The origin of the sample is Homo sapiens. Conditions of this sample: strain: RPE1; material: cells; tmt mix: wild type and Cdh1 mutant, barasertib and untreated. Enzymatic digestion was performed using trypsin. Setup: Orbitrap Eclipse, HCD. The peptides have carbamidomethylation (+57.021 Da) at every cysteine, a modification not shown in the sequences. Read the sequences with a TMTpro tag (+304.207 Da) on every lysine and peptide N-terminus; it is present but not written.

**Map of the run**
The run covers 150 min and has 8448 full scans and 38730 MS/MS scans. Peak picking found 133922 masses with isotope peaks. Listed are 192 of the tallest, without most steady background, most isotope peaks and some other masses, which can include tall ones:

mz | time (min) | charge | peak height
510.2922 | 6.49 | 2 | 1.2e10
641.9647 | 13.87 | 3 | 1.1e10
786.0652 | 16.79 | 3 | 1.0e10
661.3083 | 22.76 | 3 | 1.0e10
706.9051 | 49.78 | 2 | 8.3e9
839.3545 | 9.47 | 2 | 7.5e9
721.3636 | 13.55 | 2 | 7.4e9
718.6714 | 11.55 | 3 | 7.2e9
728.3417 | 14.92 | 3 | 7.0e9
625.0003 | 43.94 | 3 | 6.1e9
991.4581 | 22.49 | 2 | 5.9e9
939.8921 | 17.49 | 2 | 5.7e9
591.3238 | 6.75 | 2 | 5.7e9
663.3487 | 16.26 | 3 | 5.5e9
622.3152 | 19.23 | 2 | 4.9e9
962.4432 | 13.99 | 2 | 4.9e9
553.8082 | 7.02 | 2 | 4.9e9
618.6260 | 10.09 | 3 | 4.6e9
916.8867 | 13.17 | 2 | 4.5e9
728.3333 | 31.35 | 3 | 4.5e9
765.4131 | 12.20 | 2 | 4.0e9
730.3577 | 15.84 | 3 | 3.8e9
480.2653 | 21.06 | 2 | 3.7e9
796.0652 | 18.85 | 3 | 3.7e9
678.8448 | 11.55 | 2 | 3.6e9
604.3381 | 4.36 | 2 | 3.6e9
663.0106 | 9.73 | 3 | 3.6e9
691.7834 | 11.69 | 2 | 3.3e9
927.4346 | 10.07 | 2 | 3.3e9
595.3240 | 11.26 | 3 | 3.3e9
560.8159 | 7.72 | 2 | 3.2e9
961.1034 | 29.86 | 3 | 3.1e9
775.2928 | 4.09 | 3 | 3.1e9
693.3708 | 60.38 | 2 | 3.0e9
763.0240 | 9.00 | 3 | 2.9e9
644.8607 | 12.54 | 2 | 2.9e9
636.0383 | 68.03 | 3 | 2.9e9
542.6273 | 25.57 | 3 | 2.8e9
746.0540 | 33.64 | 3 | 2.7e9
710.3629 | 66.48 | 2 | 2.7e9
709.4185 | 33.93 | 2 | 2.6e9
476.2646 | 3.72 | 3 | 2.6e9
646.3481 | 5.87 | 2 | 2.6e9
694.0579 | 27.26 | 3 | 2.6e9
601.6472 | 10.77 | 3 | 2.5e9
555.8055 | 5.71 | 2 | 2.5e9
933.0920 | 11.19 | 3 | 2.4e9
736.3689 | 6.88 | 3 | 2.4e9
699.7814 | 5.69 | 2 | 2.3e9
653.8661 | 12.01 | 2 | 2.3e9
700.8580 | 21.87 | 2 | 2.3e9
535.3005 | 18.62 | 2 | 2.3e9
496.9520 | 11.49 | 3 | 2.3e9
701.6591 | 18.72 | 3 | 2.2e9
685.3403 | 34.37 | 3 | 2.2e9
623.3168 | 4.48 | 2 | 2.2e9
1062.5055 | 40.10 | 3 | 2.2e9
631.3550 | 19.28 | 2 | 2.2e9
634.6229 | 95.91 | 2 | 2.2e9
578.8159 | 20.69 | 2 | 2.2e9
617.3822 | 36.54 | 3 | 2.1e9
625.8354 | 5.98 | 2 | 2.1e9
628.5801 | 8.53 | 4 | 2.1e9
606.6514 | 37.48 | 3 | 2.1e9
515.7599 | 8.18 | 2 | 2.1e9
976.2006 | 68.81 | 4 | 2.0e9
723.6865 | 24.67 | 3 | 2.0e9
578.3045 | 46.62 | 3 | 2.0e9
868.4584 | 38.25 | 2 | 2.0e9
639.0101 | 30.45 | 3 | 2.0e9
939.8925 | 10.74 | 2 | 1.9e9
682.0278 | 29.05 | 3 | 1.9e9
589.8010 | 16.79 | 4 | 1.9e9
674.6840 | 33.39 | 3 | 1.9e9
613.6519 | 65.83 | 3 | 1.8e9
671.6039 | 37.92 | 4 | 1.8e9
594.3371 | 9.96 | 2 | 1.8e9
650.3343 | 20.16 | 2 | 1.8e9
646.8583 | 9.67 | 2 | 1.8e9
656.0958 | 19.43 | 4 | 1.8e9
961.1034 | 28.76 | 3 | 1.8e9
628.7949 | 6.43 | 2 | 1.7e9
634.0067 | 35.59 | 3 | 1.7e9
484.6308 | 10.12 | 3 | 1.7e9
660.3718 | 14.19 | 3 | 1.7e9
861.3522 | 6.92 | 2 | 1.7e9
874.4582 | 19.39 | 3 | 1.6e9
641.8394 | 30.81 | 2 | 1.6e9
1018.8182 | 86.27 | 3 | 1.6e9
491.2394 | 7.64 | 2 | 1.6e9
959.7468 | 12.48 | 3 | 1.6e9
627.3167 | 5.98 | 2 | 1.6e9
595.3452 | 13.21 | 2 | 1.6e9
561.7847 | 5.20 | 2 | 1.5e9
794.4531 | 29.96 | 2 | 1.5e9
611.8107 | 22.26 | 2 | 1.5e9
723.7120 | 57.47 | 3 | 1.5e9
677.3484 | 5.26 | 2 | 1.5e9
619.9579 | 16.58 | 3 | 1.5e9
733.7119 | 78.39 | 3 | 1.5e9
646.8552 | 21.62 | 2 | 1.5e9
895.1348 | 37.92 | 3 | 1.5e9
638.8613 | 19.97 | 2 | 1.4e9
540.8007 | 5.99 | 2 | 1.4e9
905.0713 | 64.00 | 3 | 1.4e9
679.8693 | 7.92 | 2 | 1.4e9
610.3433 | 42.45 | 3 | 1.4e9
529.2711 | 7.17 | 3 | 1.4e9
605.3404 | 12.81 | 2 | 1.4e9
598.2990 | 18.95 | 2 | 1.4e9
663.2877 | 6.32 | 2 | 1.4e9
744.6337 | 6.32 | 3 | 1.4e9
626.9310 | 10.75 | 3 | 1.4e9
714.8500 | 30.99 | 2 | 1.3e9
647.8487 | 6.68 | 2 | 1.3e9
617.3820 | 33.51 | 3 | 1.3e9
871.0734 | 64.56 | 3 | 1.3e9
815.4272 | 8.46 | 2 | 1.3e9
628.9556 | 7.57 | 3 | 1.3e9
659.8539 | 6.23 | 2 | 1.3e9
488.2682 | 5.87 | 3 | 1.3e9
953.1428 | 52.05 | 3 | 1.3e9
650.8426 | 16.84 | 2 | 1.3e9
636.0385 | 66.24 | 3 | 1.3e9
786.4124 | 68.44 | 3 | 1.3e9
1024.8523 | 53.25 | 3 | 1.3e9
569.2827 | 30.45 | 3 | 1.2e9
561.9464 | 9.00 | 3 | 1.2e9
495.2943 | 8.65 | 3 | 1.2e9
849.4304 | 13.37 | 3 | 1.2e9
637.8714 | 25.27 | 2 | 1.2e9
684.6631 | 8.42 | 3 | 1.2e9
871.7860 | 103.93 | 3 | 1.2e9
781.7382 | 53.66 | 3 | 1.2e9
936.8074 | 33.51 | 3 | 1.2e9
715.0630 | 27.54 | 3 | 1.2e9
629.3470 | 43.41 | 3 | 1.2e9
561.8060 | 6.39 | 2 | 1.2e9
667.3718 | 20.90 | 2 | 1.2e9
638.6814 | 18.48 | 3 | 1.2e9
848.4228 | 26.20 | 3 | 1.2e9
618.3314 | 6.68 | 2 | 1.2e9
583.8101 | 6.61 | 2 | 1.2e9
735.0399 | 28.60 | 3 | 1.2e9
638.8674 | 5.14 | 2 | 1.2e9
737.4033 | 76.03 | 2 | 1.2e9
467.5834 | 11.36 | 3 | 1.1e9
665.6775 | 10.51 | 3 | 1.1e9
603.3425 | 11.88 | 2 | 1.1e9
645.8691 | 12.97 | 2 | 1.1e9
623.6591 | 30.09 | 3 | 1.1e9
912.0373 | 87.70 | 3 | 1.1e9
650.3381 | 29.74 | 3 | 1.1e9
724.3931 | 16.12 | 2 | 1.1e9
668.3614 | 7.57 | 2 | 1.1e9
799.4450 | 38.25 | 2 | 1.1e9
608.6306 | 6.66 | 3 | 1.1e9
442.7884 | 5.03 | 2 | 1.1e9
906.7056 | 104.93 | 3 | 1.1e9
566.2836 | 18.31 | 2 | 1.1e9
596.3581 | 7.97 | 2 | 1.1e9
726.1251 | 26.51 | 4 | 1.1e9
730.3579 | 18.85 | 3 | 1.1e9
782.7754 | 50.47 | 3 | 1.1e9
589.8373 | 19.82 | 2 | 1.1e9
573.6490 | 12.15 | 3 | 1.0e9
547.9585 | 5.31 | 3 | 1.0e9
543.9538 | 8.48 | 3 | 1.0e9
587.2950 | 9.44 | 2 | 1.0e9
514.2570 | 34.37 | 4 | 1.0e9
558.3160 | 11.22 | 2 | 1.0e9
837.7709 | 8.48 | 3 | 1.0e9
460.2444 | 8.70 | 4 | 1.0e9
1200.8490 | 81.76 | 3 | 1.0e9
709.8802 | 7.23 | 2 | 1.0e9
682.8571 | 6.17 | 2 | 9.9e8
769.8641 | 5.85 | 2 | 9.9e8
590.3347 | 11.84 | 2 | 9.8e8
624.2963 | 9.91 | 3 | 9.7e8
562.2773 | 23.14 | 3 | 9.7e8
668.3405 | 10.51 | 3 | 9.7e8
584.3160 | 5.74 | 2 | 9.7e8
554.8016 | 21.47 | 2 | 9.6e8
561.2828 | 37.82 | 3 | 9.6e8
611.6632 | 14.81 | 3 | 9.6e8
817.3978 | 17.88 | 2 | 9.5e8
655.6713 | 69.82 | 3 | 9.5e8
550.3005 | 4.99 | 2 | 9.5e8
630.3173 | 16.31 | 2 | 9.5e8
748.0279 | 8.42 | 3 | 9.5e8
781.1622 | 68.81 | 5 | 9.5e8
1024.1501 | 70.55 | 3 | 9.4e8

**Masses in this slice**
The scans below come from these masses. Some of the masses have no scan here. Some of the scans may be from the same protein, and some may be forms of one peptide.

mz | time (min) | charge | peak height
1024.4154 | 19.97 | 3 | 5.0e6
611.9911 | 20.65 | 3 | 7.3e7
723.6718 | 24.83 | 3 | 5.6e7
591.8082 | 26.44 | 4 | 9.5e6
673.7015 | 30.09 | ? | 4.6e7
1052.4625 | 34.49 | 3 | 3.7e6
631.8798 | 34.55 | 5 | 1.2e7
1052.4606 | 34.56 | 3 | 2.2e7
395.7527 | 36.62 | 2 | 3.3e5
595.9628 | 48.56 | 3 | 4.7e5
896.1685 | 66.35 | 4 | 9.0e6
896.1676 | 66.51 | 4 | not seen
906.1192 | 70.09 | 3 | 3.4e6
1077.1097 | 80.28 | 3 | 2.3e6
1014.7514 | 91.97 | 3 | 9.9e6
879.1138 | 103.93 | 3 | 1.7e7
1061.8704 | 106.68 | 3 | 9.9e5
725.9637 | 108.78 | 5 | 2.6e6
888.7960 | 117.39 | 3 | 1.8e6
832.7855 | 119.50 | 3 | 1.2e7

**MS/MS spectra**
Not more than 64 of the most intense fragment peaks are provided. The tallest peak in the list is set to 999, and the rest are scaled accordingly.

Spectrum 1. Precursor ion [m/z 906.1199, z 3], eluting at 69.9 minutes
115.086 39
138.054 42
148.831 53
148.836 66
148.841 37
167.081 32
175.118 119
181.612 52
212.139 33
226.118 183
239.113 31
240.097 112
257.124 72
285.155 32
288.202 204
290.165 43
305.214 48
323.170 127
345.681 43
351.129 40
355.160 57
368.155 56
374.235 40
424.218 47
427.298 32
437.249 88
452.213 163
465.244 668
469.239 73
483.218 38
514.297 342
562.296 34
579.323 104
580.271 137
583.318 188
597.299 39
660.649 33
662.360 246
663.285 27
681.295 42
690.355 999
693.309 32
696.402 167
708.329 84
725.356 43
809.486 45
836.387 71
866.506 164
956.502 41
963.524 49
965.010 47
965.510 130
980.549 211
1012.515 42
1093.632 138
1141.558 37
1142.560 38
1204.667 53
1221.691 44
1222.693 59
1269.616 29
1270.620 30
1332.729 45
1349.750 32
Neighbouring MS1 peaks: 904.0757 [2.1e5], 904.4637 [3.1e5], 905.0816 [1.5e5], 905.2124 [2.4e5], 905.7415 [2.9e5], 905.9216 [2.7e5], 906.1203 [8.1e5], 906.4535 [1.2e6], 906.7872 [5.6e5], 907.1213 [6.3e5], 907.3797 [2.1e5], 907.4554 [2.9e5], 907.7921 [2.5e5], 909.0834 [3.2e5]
Annotated peaks: y1+ = 175.118, y2+ = 288.202, y4+ = 514.297, y5+ = 681.295, b1+ = 465.244, b2+ = 562.296, b3+ = 690.355, b6+ = 1012.515, b7+ = 1141.558, b8+ = 1269.616, y5-H3PO4+ = 583.318, y5-H2O+ = 663.285, y6-H3PO4+ = 696.402, y7-H3PO4+ = 809.486, y8-H3PO4+ = 866.506, y9-H3PO4+ = 980.549, y10-H3PO4+ = 1093.632, y11-H3PO4+ = 1221.691, y12-H3PO4+ = 1349.750, y17-H3PO4++ = 965.010, a1+ = 437.249, a3+ = 662.360, int PQ = 226.118, int QQ = 257.124, int LNG = 285.155, int PQP = 323.170, int PQE = 355.160, int PPQE = 452.213, int PQEQ = 483.218, int PPQEQ = 580.271, int PPQEQQ = 708.329, tag ion = 305.214, b7+ 13C = 1142.560, y11-H3PO4+ 13C = 1222.693, b8+ 13C = 1270.620
Ranked matches:
1. CPQPPQEQQQLNGLIS(ph)PELR: confident, 99%

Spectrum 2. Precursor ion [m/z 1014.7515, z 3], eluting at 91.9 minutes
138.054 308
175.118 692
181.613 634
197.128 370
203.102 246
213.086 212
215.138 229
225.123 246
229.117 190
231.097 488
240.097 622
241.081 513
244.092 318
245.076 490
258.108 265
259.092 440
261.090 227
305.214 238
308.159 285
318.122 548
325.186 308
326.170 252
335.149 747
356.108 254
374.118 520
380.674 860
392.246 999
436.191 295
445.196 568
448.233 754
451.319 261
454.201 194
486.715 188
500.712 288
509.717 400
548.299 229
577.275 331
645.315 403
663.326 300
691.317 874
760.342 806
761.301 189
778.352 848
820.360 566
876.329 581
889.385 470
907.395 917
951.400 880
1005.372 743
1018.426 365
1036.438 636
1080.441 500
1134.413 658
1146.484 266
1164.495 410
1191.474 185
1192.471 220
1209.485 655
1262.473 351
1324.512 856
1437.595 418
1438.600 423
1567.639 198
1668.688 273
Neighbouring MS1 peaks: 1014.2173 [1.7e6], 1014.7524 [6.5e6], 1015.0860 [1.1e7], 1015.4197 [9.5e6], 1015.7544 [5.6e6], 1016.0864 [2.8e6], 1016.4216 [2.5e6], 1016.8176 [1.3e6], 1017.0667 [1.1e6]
Annotated peaks: y1+ = 175.118, y2+ = 335.149, y3+ = 448.233, y4+ = 577.275, y5+ = 691.317, y6+ = 820.360, y7+ = 951.400, y8+ = 1080.441, y9+ = 1209.485, y10+ = 1324.512, y11+ = 1437.595, b1+ = 392.246, b4+ = 761.301, b5+ = 876.329, b6+ = 1005.372, b7+ = 1134.413, b8+ = 1262.473, y2-NH3+ = 318.122, y9-H2O+ = 1191.474, b3-H3PO4+ = 548.299, b4-H3PO4+ = 663.326, b5-H3PO4+ = 778.352, b6-H3PO4+ = 907.395, b7-H3PO4+ = 1036.438, b8-H3PO4+ = 1164.495, int LT-H2O = 197.128, int TE-CO = 203.102, int TE-H2O = 213.086, int LT = 215.138, int LD = 229.117, int TE = 231.097, int EQ-H2O = 240.097, int EE-H2O = 241.081, int EN = 244.092, int DE = 245.076, int EQ = 258.108, int EE = 259.092, int EM = 261.090, int DEE-H2O = 356.108, int DEE = 374.118, tag ion = 305.214, y9-H2O+ 13C = 1192.471, y11+ 13C = 1438.600
Ranked matches:
1. SS(ph)SDDEEQLTELDEEMENEICR: possible, 55%
2. SSS(ph)DDEEQLTELDEEMENEICR: possible, 45%

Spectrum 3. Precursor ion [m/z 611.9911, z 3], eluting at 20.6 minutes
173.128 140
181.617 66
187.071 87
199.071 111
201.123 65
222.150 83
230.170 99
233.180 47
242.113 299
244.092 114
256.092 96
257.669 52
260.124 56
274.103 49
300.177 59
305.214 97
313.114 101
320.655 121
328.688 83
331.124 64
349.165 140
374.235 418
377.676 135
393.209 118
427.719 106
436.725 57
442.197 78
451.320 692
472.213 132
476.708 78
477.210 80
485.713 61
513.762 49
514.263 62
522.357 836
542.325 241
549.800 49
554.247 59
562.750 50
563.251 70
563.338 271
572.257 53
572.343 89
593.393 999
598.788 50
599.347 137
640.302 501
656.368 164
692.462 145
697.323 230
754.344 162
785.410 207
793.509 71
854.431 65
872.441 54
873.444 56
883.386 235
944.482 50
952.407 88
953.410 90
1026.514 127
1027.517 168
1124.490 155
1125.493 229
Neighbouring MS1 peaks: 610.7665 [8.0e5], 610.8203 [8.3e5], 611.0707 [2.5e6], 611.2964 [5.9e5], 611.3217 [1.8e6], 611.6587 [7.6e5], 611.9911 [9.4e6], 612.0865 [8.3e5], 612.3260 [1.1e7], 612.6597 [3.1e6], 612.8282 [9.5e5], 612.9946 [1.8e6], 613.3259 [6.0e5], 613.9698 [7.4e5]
Annotated peaks: y1+ = 451.320, y2+ = 522.357, y3+ = 593.393, y4+ = 692.462, y5+ = 793.509, b1+ = 472.213, b3+ = 640.302, b4+ = 697.323, b5+ = 754.344, b6+ = 883.386, b3-H3PO4+ = 542.325, b4-H3PO4+ = 599.347, b5-H3PO4+ = 656.368, b6-H3PO4+ = 785.410, b7-H3PO4+ = 872.441, b7-H2O+ = 952.407, b9-H2O+ = 1124.490, int TV-CO = 173.128, int GE = 187.071, int TV = 201.123, int SAT-H2O = 242.113, int GGE = 244.092, int GES-H2O = 256.092, int SAT = 260.124, int GES = 274.103, int GGES = 331.124, tag ion = 305.214, b7-H3PO4+ 13C = 873.444, b7-H2O+ 13C = 953.410
Ranked matches:
1. S(ph)PAGGESATVAAK: confident, 99%

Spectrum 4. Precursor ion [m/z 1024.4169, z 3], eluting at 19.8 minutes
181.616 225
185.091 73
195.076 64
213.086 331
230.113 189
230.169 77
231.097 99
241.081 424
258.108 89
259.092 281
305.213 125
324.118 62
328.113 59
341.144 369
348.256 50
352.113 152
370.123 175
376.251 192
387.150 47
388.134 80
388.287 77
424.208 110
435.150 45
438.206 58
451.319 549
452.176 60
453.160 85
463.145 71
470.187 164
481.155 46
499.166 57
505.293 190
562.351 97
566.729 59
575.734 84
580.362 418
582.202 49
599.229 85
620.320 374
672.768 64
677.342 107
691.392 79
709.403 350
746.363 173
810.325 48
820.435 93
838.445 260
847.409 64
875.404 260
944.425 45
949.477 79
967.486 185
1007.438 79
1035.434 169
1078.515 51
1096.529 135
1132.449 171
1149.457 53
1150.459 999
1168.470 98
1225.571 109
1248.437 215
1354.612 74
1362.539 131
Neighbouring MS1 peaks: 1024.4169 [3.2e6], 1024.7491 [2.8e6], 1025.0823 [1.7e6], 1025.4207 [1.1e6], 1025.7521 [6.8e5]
Annotated peaks: y1+ = 451.319, y2+ = 580.362, y3+ = 709.403, y4+ = 838.445, y5+ = 967.486, y6+ = 1096.529, y7+ = 1225.571, y8+ = 1354.612, b1+ = 376.251, b2+ = 505.293, b3+ = 620.320, b4+ = 677.342, b8+ = 1248.437, y2-H2O+ = 562.351, y3-H2O+ = 691.392, y4-H2O+ = 820.435, y5-H2O+ = 949.477, y6-H2O+ = 1078.515, b5-H3PO4+ = 746.363, b6-H3PO4+ = 875.404, b7-H3PO4+ = 1035.434, b8-H3PO4+ = 1150.459, b10-H3PO4+ = 1362.539, a1+ = 348.256, int DP-CO = 185.091, int DP = 213.086, int QE-CO = 230.113, int EE-CO = 231.097, int EE-H2O = 241.081, int QE = 258.108, int EE = 259.092, int DPD = 328.113, int PDQ = 341.144, int EEE-H2O = 370.123, int QEE = 387.150, int EEE = 388.134, int PDQE = 470.187, int PDQEE = 599.229, tag ion = 305.213
Ranked matches:
1. AEDGS(ph)ECDPDQEEEEEEEEK: confident, 99%

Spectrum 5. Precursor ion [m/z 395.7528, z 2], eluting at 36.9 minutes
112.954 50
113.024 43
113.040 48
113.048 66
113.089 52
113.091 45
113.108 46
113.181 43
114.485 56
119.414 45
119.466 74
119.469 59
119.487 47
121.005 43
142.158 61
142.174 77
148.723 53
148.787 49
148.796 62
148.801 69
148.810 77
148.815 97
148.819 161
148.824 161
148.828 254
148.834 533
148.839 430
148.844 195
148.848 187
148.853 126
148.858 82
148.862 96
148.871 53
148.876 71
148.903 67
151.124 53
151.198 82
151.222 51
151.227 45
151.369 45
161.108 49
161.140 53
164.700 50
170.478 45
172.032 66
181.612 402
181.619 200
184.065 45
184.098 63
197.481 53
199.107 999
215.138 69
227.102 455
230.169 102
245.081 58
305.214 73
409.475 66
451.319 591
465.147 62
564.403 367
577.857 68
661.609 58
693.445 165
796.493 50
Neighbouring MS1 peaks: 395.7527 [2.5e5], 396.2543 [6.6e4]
Annotated peaks: no assignments
Ranked matches: unidentified

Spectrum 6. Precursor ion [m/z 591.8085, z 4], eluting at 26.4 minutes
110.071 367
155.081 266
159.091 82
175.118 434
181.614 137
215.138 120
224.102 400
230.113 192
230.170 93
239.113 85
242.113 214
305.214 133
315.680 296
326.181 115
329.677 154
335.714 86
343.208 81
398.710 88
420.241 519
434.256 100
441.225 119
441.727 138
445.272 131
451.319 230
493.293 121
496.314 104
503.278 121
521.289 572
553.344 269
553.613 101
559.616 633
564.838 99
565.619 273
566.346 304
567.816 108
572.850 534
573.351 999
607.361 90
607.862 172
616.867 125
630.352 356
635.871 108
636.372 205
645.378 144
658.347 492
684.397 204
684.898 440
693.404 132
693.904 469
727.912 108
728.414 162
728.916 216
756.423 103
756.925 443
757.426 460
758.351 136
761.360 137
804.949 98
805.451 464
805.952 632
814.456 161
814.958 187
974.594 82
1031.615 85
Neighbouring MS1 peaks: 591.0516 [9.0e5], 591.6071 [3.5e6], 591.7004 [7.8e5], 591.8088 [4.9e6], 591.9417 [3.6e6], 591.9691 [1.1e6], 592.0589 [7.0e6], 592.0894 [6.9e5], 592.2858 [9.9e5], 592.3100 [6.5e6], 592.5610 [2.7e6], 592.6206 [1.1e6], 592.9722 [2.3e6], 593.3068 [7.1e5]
Annotated peaks: y1+ = 175.118, y3+ = 343.208, y5+ = 553.344, y11++ = 572.850, y14++ = 693.404, b1+ = 420.241, b2+ = 521.289, b3+ = 658.347, b3++ = 329.677, y3-NH3+ = 326.181, y12-H2O++ = 607.361, y13-H2O++ = 635.871, y14-H2O++ = 684.397, y15-H3PO4++ = 727.912, y16-H3PO4++ = 756.423, y17-H3PO4++ = 804.949, b2-H2O+ = 503.278, b6-H3PO4++ = 441.225, a2+ = 493.293, a3+ = 630.352, int PGS-H2O = 224.102, int PGS = 242.113, immonium H = 110.071, tag ion = 305.214, y15-H3PO4++ 13C = 728.414, y15-H3PO4++ 13C2 = 728.916
Ranked matches:
1. DTHPGS(ph)PGSPGPALRPLPAR: possible, 50%
2. DTHPGSPGS(ph)PGPALRPLPAR: possible, 45%

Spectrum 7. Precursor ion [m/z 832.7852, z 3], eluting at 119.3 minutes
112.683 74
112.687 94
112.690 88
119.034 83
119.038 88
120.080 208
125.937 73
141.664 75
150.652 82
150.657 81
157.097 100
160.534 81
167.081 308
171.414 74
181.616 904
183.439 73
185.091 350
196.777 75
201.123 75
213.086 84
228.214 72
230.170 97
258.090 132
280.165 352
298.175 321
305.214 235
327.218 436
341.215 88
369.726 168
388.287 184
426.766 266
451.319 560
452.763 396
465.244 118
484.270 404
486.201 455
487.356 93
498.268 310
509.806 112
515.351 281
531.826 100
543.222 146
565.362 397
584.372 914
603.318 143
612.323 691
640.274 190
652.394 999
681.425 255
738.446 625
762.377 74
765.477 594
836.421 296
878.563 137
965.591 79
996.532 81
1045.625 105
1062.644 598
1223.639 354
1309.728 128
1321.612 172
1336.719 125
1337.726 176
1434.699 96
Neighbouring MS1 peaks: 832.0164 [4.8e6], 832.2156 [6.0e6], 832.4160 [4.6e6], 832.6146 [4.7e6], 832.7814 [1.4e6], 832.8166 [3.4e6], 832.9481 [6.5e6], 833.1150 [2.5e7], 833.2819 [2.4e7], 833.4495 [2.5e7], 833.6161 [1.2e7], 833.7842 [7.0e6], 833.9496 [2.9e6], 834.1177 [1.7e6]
Annotated peaks: no assignments
Ranked matches: not identified

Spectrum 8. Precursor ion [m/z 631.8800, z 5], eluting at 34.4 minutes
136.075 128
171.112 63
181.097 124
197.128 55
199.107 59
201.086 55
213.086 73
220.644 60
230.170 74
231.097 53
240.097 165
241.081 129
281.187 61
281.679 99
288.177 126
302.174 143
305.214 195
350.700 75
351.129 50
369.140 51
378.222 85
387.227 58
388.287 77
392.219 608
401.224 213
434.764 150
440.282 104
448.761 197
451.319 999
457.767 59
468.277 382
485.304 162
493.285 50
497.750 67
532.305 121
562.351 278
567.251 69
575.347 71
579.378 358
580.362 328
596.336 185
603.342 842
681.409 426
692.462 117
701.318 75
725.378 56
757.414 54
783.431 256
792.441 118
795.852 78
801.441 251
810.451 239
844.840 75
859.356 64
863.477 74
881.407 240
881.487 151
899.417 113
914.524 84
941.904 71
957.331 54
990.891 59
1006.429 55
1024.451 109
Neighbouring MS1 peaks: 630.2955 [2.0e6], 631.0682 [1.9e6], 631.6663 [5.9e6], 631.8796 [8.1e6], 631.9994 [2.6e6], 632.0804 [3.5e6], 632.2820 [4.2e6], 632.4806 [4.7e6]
Annotated peaks: y1+ = 451.319, y2+ = 579.378, y3+ = 692.462, b1+ = 468.277, b2+ = 596.336, b3+ = 725.378, y2-NH3+ = 562.351, y2-NH3++ = 281.679, b6-H3PO4+ = 1024.451, b11-H3PO4++ = 844.840, b13-H3PO4++ = 990.891, a1+ = 440.282, immonium Y = 136.075, tag ion = 305.214
Ranked matches:
1. YQEDS(ph)DPERS(ph)DYEEQQLQK: probable, 90%
2. YQEDS(ph)DPERSDY(ph)EEQQLQK: unlikely, 5%

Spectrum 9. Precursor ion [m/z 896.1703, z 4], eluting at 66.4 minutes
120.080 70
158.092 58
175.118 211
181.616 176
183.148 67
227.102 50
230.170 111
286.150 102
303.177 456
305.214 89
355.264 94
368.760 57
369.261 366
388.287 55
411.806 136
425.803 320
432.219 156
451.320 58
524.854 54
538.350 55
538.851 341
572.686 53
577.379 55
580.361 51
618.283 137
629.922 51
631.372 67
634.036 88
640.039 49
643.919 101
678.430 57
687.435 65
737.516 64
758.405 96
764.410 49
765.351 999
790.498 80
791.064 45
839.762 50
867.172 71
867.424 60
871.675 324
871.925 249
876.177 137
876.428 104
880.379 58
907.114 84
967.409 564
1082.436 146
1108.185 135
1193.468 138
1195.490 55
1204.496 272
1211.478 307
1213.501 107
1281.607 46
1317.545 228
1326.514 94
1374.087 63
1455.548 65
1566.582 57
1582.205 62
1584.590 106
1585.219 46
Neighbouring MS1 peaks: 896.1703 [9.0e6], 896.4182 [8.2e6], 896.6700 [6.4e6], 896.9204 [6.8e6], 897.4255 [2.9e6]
Annotated peaks: y1+ = 175.118, y2+ = 303.177, y3+ = 432.219, y5+ = 618.283, y6+ = 765.351, y7+ = 880.379, y8+ = 967.409, y9+ = 1082.436, y10+ = 1211.478, y11+ = 1326.514, y12+ = 1455.548, y13+ = 1584.590, b1+ = 737.516, b1++ = 369.261, b2++ = 425.803, b4++ = 538.851, b6++ = 643.919, b7++ = 687.435, b9+++ = 572.686, b14+++ = 791.064, y1-NH3+ = 158.092, y2-NH3+ = 286.150, y10-H2O+ = 1193.468, y13-H2O+ = 1566.582, y20-H3PO4++ = 1204.496, y22-H3PO4++ = 1317.545, y23-H3PO4++ = 1374.087, b7-H2O++ = 678.430, precursor-H3PO4++++ = 871.675, int PE = 227.102, immonium F = 120.080, tag ion = 305.214, precursor-H3PO4++++ 13C = 871.925
Ranked matches:
1. KLPEPLSWRS(ph)DEEDEDSDFGEEQR: possible, 55%
2. KLPEPLS(ph)WRSDEEDEDSDFGEEQR: possible, 45%

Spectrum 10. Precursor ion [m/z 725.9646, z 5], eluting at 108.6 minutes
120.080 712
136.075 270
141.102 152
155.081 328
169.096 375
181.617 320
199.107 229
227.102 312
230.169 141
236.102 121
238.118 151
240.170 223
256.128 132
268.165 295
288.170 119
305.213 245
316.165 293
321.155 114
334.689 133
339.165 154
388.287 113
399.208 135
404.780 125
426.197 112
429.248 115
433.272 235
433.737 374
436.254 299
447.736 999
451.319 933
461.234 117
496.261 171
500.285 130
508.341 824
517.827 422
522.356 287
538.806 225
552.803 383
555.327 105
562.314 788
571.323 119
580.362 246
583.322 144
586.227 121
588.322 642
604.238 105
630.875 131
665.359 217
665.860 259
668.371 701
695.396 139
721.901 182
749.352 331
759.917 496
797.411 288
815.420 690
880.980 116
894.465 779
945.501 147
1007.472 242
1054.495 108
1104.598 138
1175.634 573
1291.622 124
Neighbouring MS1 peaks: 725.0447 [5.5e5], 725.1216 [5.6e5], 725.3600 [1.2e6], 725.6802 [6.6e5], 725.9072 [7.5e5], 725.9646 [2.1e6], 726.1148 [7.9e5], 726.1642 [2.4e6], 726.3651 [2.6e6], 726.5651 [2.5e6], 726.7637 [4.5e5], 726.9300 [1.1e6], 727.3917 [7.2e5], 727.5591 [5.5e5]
Annotated peaks: y1+ = 451.319, y2+ = 508.341, y3+ = 668.371, y3++ = 334.689, y4+ = 797.411, y4++ = 399.208, y5+ = 894.465, y5++ = 447.736, y6+ = 1054.495, y11++ = 749.352, b1+ = 433.272, b2+ = 562.314, b9+ = 1291.622, b5-H3PO4+ = 815.420, int AP-CO = 141.102, int PG = 155.081, int AP = 169.096, int EP-CO = 199.107, int EP = 227.102, int PGT-H2O = 238.118, int PGT = 256.128, int PGL = 268.165, int PAF = 316.165, int LPAF = 429.248, int PLAPG = 436.254, int PAFLA = 500.285, int PAFLAA = 571.323, int PGLPAF = 583.322, int PGTTSC = 604.238, immonium F = 120.080, tag ion = 305.213
Ranked matches:
1. QEPSS(ph)PPLAPGLPAFLAAPGTTSCPECGK: likely, 65%
2. QEPS(ph)SPPLAPGLPAFLAAPGTTSCPECGK: unlikely, 25%

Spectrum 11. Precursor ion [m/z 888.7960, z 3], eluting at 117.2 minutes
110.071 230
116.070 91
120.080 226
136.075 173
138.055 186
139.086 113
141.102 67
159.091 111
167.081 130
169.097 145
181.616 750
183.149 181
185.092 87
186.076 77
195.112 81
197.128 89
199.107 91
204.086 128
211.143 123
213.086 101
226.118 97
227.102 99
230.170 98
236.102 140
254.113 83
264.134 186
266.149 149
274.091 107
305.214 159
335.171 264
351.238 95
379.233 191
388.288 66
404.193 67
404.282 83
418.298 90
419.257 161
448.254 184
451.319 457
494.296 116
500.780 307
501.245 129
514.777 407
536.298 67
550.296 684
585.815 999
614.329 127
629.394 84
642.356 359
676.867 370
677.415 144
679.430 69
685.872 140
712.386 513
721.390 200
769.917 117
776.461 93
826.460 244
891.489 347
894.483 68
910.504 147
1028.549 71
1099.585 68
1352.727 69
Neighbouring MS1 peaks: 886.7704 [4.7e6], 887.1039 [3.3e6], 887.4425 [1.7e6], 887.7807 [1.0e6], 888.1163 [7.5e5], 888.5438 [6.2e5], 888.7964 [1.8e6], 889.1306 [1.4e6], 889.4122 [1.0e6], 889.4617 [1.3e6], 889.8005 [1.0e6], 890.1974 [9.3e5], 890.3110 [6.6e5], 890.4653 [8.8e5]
Annotated peaks: y1+ = 116.070, y5+ = 494.296, b1+ = 419.257, b3+ = 629.394, b4+ = 776.461, b5+ = 891.489, b6+ = 1028.549, b6++ = 514.777, b7+ = 1099.585, b7++ = 550.296, b8++ = 585.815, b9++ = 642.356, b10++ = 685.872, b11++ = 721.390, b12++ = 769.917, b13++ = 826.460, b15++ = 910.504, y2-H2O+ = 211.143, y4-H2O+ = 379.233, b10-H2O+ = 1352.727, b10-H2O++ = 676.867, b11-H2O++ = 712.386, int AP-CO = 141.102, int PS-H2O = 167.081, int AP = 169.097, int PS = 185.092, int PP = 195.112, int PAP = 266.149, immonium H = 110.071, immonium F = 120.080, tag ion = 305.214
Ranked matches:
1. NPLFDHAALSAPLPAPSS(ph)PPALP: likely, 80%
2. NPLFDHAALSAPLPAPS(ph)SPPALP: unlikely, 20%

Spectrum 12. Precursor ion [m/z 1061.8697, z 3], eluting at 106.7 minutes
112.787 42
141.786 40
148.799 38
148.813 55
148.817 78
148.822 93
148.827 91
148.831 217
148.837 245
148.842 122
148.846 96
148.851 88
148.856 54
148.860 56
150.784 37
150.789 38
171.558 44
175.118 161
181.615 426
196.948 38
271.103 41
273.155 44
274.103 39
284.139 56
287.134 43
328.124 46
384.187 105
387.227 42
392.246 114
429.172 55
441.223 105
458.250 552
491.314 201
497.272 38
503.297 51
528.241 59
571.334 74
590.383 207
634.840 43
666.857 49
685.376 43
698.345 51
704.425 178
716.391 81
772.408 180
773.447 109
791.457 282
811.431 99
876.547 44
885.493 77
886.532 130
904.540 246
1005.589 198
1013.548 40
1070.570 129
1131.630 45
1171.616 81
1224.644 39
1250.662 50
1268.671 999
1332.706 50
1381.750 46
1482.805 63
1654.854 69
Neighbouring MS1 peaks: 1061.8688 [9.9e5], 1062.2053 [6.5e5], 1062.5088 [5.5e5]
Annotated peaks: y1+ = 175.118, y3+ = 458.250, y4+ = 571.334, y5+ = 685.376, y6+ = 772.408, y7+ = 885.493, y8+ = 1013.548, y9+ = 1070.570, y10+ = 1171.616, y11+ = 1268.671, y11++ = 634.840, y12+ = 1381.750, y13+ = 1482.805, y15+ = 1654.854, b1+ = 392.246, b2+ = 491.314, b3+ = 590.383, b4+ = 704.425, b5+ = 791.457, b6+ = 904.540, b7+ = 1005.589, y3-NH3+ = 441.223, y11-H2O+ = 1250.662, b5-H2O+ = 773.447, b6-H2O+ = 886.532, b9-H3PO4+ = 1131.630, b11-H3PO4+ = 1332.706, a6+ = 876.547, int GDT = 274.103, int PW = 284.139, int TGQ = 287.134, int PTGQ = 384.187, int PTGQL = 497.272
Ranked matches:
1. SVVNSITGS(ph)SNVGDTLPTGQLSNIPWR: likely, 75%
2. SVVNSITGSS(ph)NVGDTLPTGQLSNIPWR: unlikely, 25%

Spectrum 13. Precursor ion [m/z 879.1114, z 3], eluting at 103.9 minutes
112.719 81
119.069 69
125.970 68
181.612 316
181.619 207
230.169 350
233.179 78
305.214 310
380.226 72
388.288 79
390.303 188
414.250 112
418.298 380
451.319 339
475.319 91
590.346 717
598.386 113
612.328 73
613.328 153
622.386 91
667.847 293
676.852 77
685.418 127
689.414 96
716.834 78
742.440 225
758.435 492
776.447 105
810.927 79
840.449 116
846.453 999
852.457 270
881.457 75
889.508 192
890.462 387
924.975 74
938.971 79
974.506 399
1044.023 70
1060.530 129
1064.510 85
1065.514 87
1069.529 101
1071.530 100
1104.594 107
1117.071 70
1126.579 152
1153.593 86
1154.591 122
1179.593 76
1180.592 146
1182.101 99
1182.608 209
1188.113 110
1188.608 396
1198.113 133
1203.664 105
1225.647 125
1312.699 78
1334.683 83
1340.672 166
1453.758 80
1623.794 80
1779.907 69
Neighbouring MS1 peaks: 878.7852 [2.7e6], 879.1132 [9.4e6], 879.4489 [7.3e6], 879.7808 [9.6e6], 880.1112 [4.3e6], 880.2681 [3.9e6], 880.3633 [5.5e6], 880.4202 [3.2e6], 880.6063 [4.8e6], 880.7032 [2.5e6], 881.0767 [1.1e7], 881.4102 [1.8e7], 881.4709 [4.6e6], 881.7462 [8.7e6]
Annotated peaks: y1+ = 451.319, y2+ = 598.386, y3+ = 685.418, y13++ = 840.449, b6+ = 1069.529, b7+ = 1126.579, y9-NH3+ = 1334.683, y9-NH3++ = 667.847, y14-NH3++ = 924.975, b8-H2O+ = 1179.593, tag ion = 305.214
Ranked matches:
1. CFSAWIGASIMTSM(ox)SSFK: unlikely, 25%
2. CFSAWIGASIM(ox)TSMSSFK: unlikely, 20%
3. another sequence or form: possible, 55%

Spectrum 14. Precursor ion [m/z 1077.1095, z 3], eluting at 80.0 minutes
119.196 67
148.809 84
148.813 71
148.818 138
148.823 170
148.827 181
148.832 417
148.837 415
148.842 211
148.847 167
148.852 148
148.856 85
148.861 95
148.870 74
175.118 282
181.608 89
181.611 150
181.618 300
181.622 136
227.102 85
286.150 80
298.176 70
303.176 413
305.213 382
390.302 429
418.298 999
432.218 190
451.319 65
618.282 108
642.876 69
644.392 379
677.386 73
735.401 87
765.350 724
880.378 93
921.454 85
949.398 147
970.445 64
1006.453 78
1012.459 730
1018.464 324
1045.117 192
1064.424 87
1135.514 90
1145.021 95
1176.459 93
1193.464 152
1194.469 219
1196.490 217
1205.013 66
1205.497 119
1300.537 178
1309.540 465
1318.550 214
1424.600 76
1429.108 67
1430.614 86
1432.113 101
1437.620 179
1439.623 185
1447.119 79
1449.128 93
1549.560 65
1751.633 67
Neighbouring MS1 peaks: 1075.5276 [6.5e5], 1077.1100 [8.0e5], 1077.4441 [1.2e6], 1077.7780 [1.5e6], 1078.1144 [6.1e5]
Annotated peaks: y1+ = 175.118, y2+ = 303.176, y3+ = 432.218, y5+ = 618.282, y6+ = 765.350, y7+ = 880.378, b1+ = 418.298, b3+ = 644.392, y2-NH3+ = 286.150, y8-H3PO4+ = 949.398, y9-H3PO4+ = 1064.424, y10-H3PO4+ = 1193.464, a1+ = 390.302, tag ion = 305.213, y10-H3PO4+ 13C = 1194.469
Ranked matches:
1. LPEPLS(ph)WRSDEEDEDS(ph)DFGEEQR: likely, 65%
2. LPEPLSWRS(ph)DEEDEDS(ph)DFGEEQR: unlikely, 35%

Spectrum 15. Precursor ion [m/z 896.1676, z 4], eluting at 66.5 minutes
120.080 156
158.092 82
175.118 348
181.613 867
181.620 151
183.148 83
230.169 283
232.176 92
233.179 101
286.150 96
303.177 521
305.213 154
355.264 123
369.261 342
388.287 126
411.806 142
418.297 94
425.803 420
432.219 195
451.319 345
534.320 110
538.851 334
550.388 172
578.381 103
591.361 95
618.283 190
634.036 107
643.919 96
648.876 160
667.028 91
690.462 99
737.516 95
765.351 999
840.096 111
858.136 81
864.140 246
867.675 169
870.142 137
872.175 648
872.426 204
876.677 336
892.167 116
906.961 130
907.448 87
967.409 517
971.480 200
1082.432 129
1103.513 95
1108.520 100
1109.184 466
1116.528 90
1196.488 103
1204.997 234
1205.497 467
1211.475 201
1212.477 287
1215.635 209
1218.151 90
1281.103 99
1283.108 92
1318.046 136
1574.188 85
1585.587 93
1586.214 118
Annotated peaks: y1+ = 175.118, y2+ = 303.177, y3+ = 432.219, y5+ = 618.283, y6+ = 765.351, y8+ = 967.409, y9+ = 1082.432, y10+ = 1211.475, b1+ = 737.516, b1++ = 369.261, b2++ = 425.803, b4++ = 538.851, b6++ = 643.919, b16+++ = 872.426, y1-NH3+ = 158.092, y2-NH3+ = 286.150, immonium F = 120.080, tag ion = 305.213, y10+ 13C = 1212.477
Ranked matches:
1. KLPEPLS(ph)WRSDEEDEDSDFGEEQR: possible, 50%
2. KLPEPLSWRS(ph)DEEDEDSDFGEEQR: possible, 45%

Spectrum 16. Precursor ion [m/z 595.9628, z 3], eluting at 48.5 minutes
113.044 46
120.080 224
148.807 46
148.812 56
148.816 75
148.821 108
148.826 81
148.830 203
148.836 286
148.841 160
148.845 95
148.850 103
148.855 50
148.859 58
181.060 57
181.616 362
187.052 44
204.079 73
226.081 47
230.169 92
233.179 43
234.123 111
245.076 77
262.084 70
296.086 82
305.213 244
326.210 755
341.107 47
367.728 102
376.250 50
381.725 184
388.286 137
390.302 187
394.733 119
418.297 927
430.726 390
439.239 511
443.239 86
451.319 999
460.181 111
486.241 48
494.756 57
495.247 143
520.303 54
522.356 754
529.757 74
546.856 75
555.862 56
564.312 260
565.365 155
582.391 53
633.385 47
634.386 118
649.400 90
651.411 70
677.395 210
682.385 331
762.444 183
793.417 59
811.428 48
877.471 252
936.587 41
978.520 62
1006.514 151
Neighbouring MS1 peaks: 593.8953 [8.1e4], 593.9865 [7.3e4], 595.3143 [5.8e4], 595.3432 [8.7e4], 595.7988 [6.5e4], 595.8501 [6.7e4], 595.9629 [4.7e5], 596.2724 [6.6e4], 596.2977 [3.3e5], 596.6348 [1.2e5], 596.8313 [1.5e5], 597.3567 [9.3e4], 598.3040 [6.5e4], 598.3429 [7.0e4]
Annotated peaks: y1+ = 451.319, y2+ = 522.356, y3+ = 682.385, y4+ = 811.428, b1+ = 418.297, b2+ = 565.365, y4-H2O+ = 793.417, b3-H3PO4+ = 634.386, b4-H3PO4+ = 762.444, b5-H3PO4+ = 877.471, b6-H3PO4+ = 1006.514, a1+ = 390.302, int DE = 245.076, immonium F = 120.080, tag ion = 305.213
Ranked matches:
1. LFS(ph)QDECAK: confident, 99%

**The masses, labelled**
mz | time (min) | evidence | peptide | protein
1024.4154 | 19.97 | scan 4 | AEDGS(ph)ECDPDQEEEEEEEEK | ZNF316
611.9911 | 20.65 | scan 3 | S(ph)PAGGESATVAAK | NAA30
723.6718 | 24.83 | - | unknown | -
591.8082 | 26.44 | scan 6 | DTHPGS(ph)PGSPGPALRPLPAR (site uncertain) | ZNF444
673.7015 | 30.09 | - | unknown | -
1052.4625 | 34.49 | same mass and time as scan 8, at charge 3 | YQEDS(ph)DPERS(ph)DYEEQQLQK (site uncertain) | ALKBH5
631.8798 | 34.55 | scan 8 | YQEDS(ph)DPERS(ph)DYEEQQLQK (site uncertain) | ALKBH5
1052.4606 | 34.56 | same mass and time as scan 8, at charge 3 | YQEDS(ph)DPERS(ph)DYEEQQLQK (site uncertain) | ALKBH5
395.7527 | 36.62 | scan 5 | unknown | -
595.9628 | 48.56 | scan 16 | LFS(ph)QDECAK | ALKBH5
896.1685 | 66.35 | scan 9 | KLPEPLSWRS(ph)DEEDEDSDFGEEQR (site uncertain) | GPAM
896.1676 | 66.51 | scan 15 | KLPEPLS(ph)WRSDEEDEDSDFGEEQR (site uncertain) | GPAM
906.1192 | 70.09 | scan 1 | CPQPPQEQQQLNGLIS(ph)PELR | NAA30
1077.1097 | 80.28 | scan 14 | LPEPLS(ph)WRSDEEDEDS(ph)DFGEEQR (site uncertain) | GPAM
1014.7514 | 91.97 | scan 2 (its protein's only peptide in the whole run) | SS(ph)SDDEEQLTELDEEMENEICR (site uncertain) | SAAL1 (rests on one peptide)
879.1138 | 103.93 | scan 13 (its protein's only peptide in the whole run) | CFSAWIGASIMTSM(ox)SSFK (only a guess) | ACTRT1, if the peptide is right (rests on one peptide)
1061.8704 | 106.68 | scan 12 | SVVNSITGS(ph)SNVGDTLPTGQLSNIPWR (site uncertain) | AP3M1
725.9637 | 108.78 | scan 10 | QEPSS(ph)PPLAPGLPAFLAAPGTTSCPECGK (site uncertain) | ZNF444
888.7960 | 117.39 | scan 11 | NPLFDHAALSAPLPAPSS(ph)PPALP (site uncertain) | NPDC1
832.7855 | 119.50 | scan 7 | unknown | -

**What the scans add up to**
- Scans 1 and 3: 2 peptides of N-alpha-acetyltransferase 30 (NAA30, Q147X3). These scans cover residues 55-67 and 74-93 of its 362 residues.
- Scans 6 and 10: 2 peptides of Zinc finger protein 444 (ZNF444, Q8N0Y2). These scans cover residues 158-186 and 227-246 of its 327 residues.
- Scans 8 and 16: 2 peptides of RNA demethylase ALKBH5 (ALKBH5, Q6P6C2). These scans cover residues 60-78 and 94-102 of its 394 residues.
- Scans 9, 14 and 15: 2 peptides of Glycerol-3-phosphate acyltransferase 1, mitochondrial (GPAM, Q9HCL2). These scans cover residues 679-702 of its 828 residues.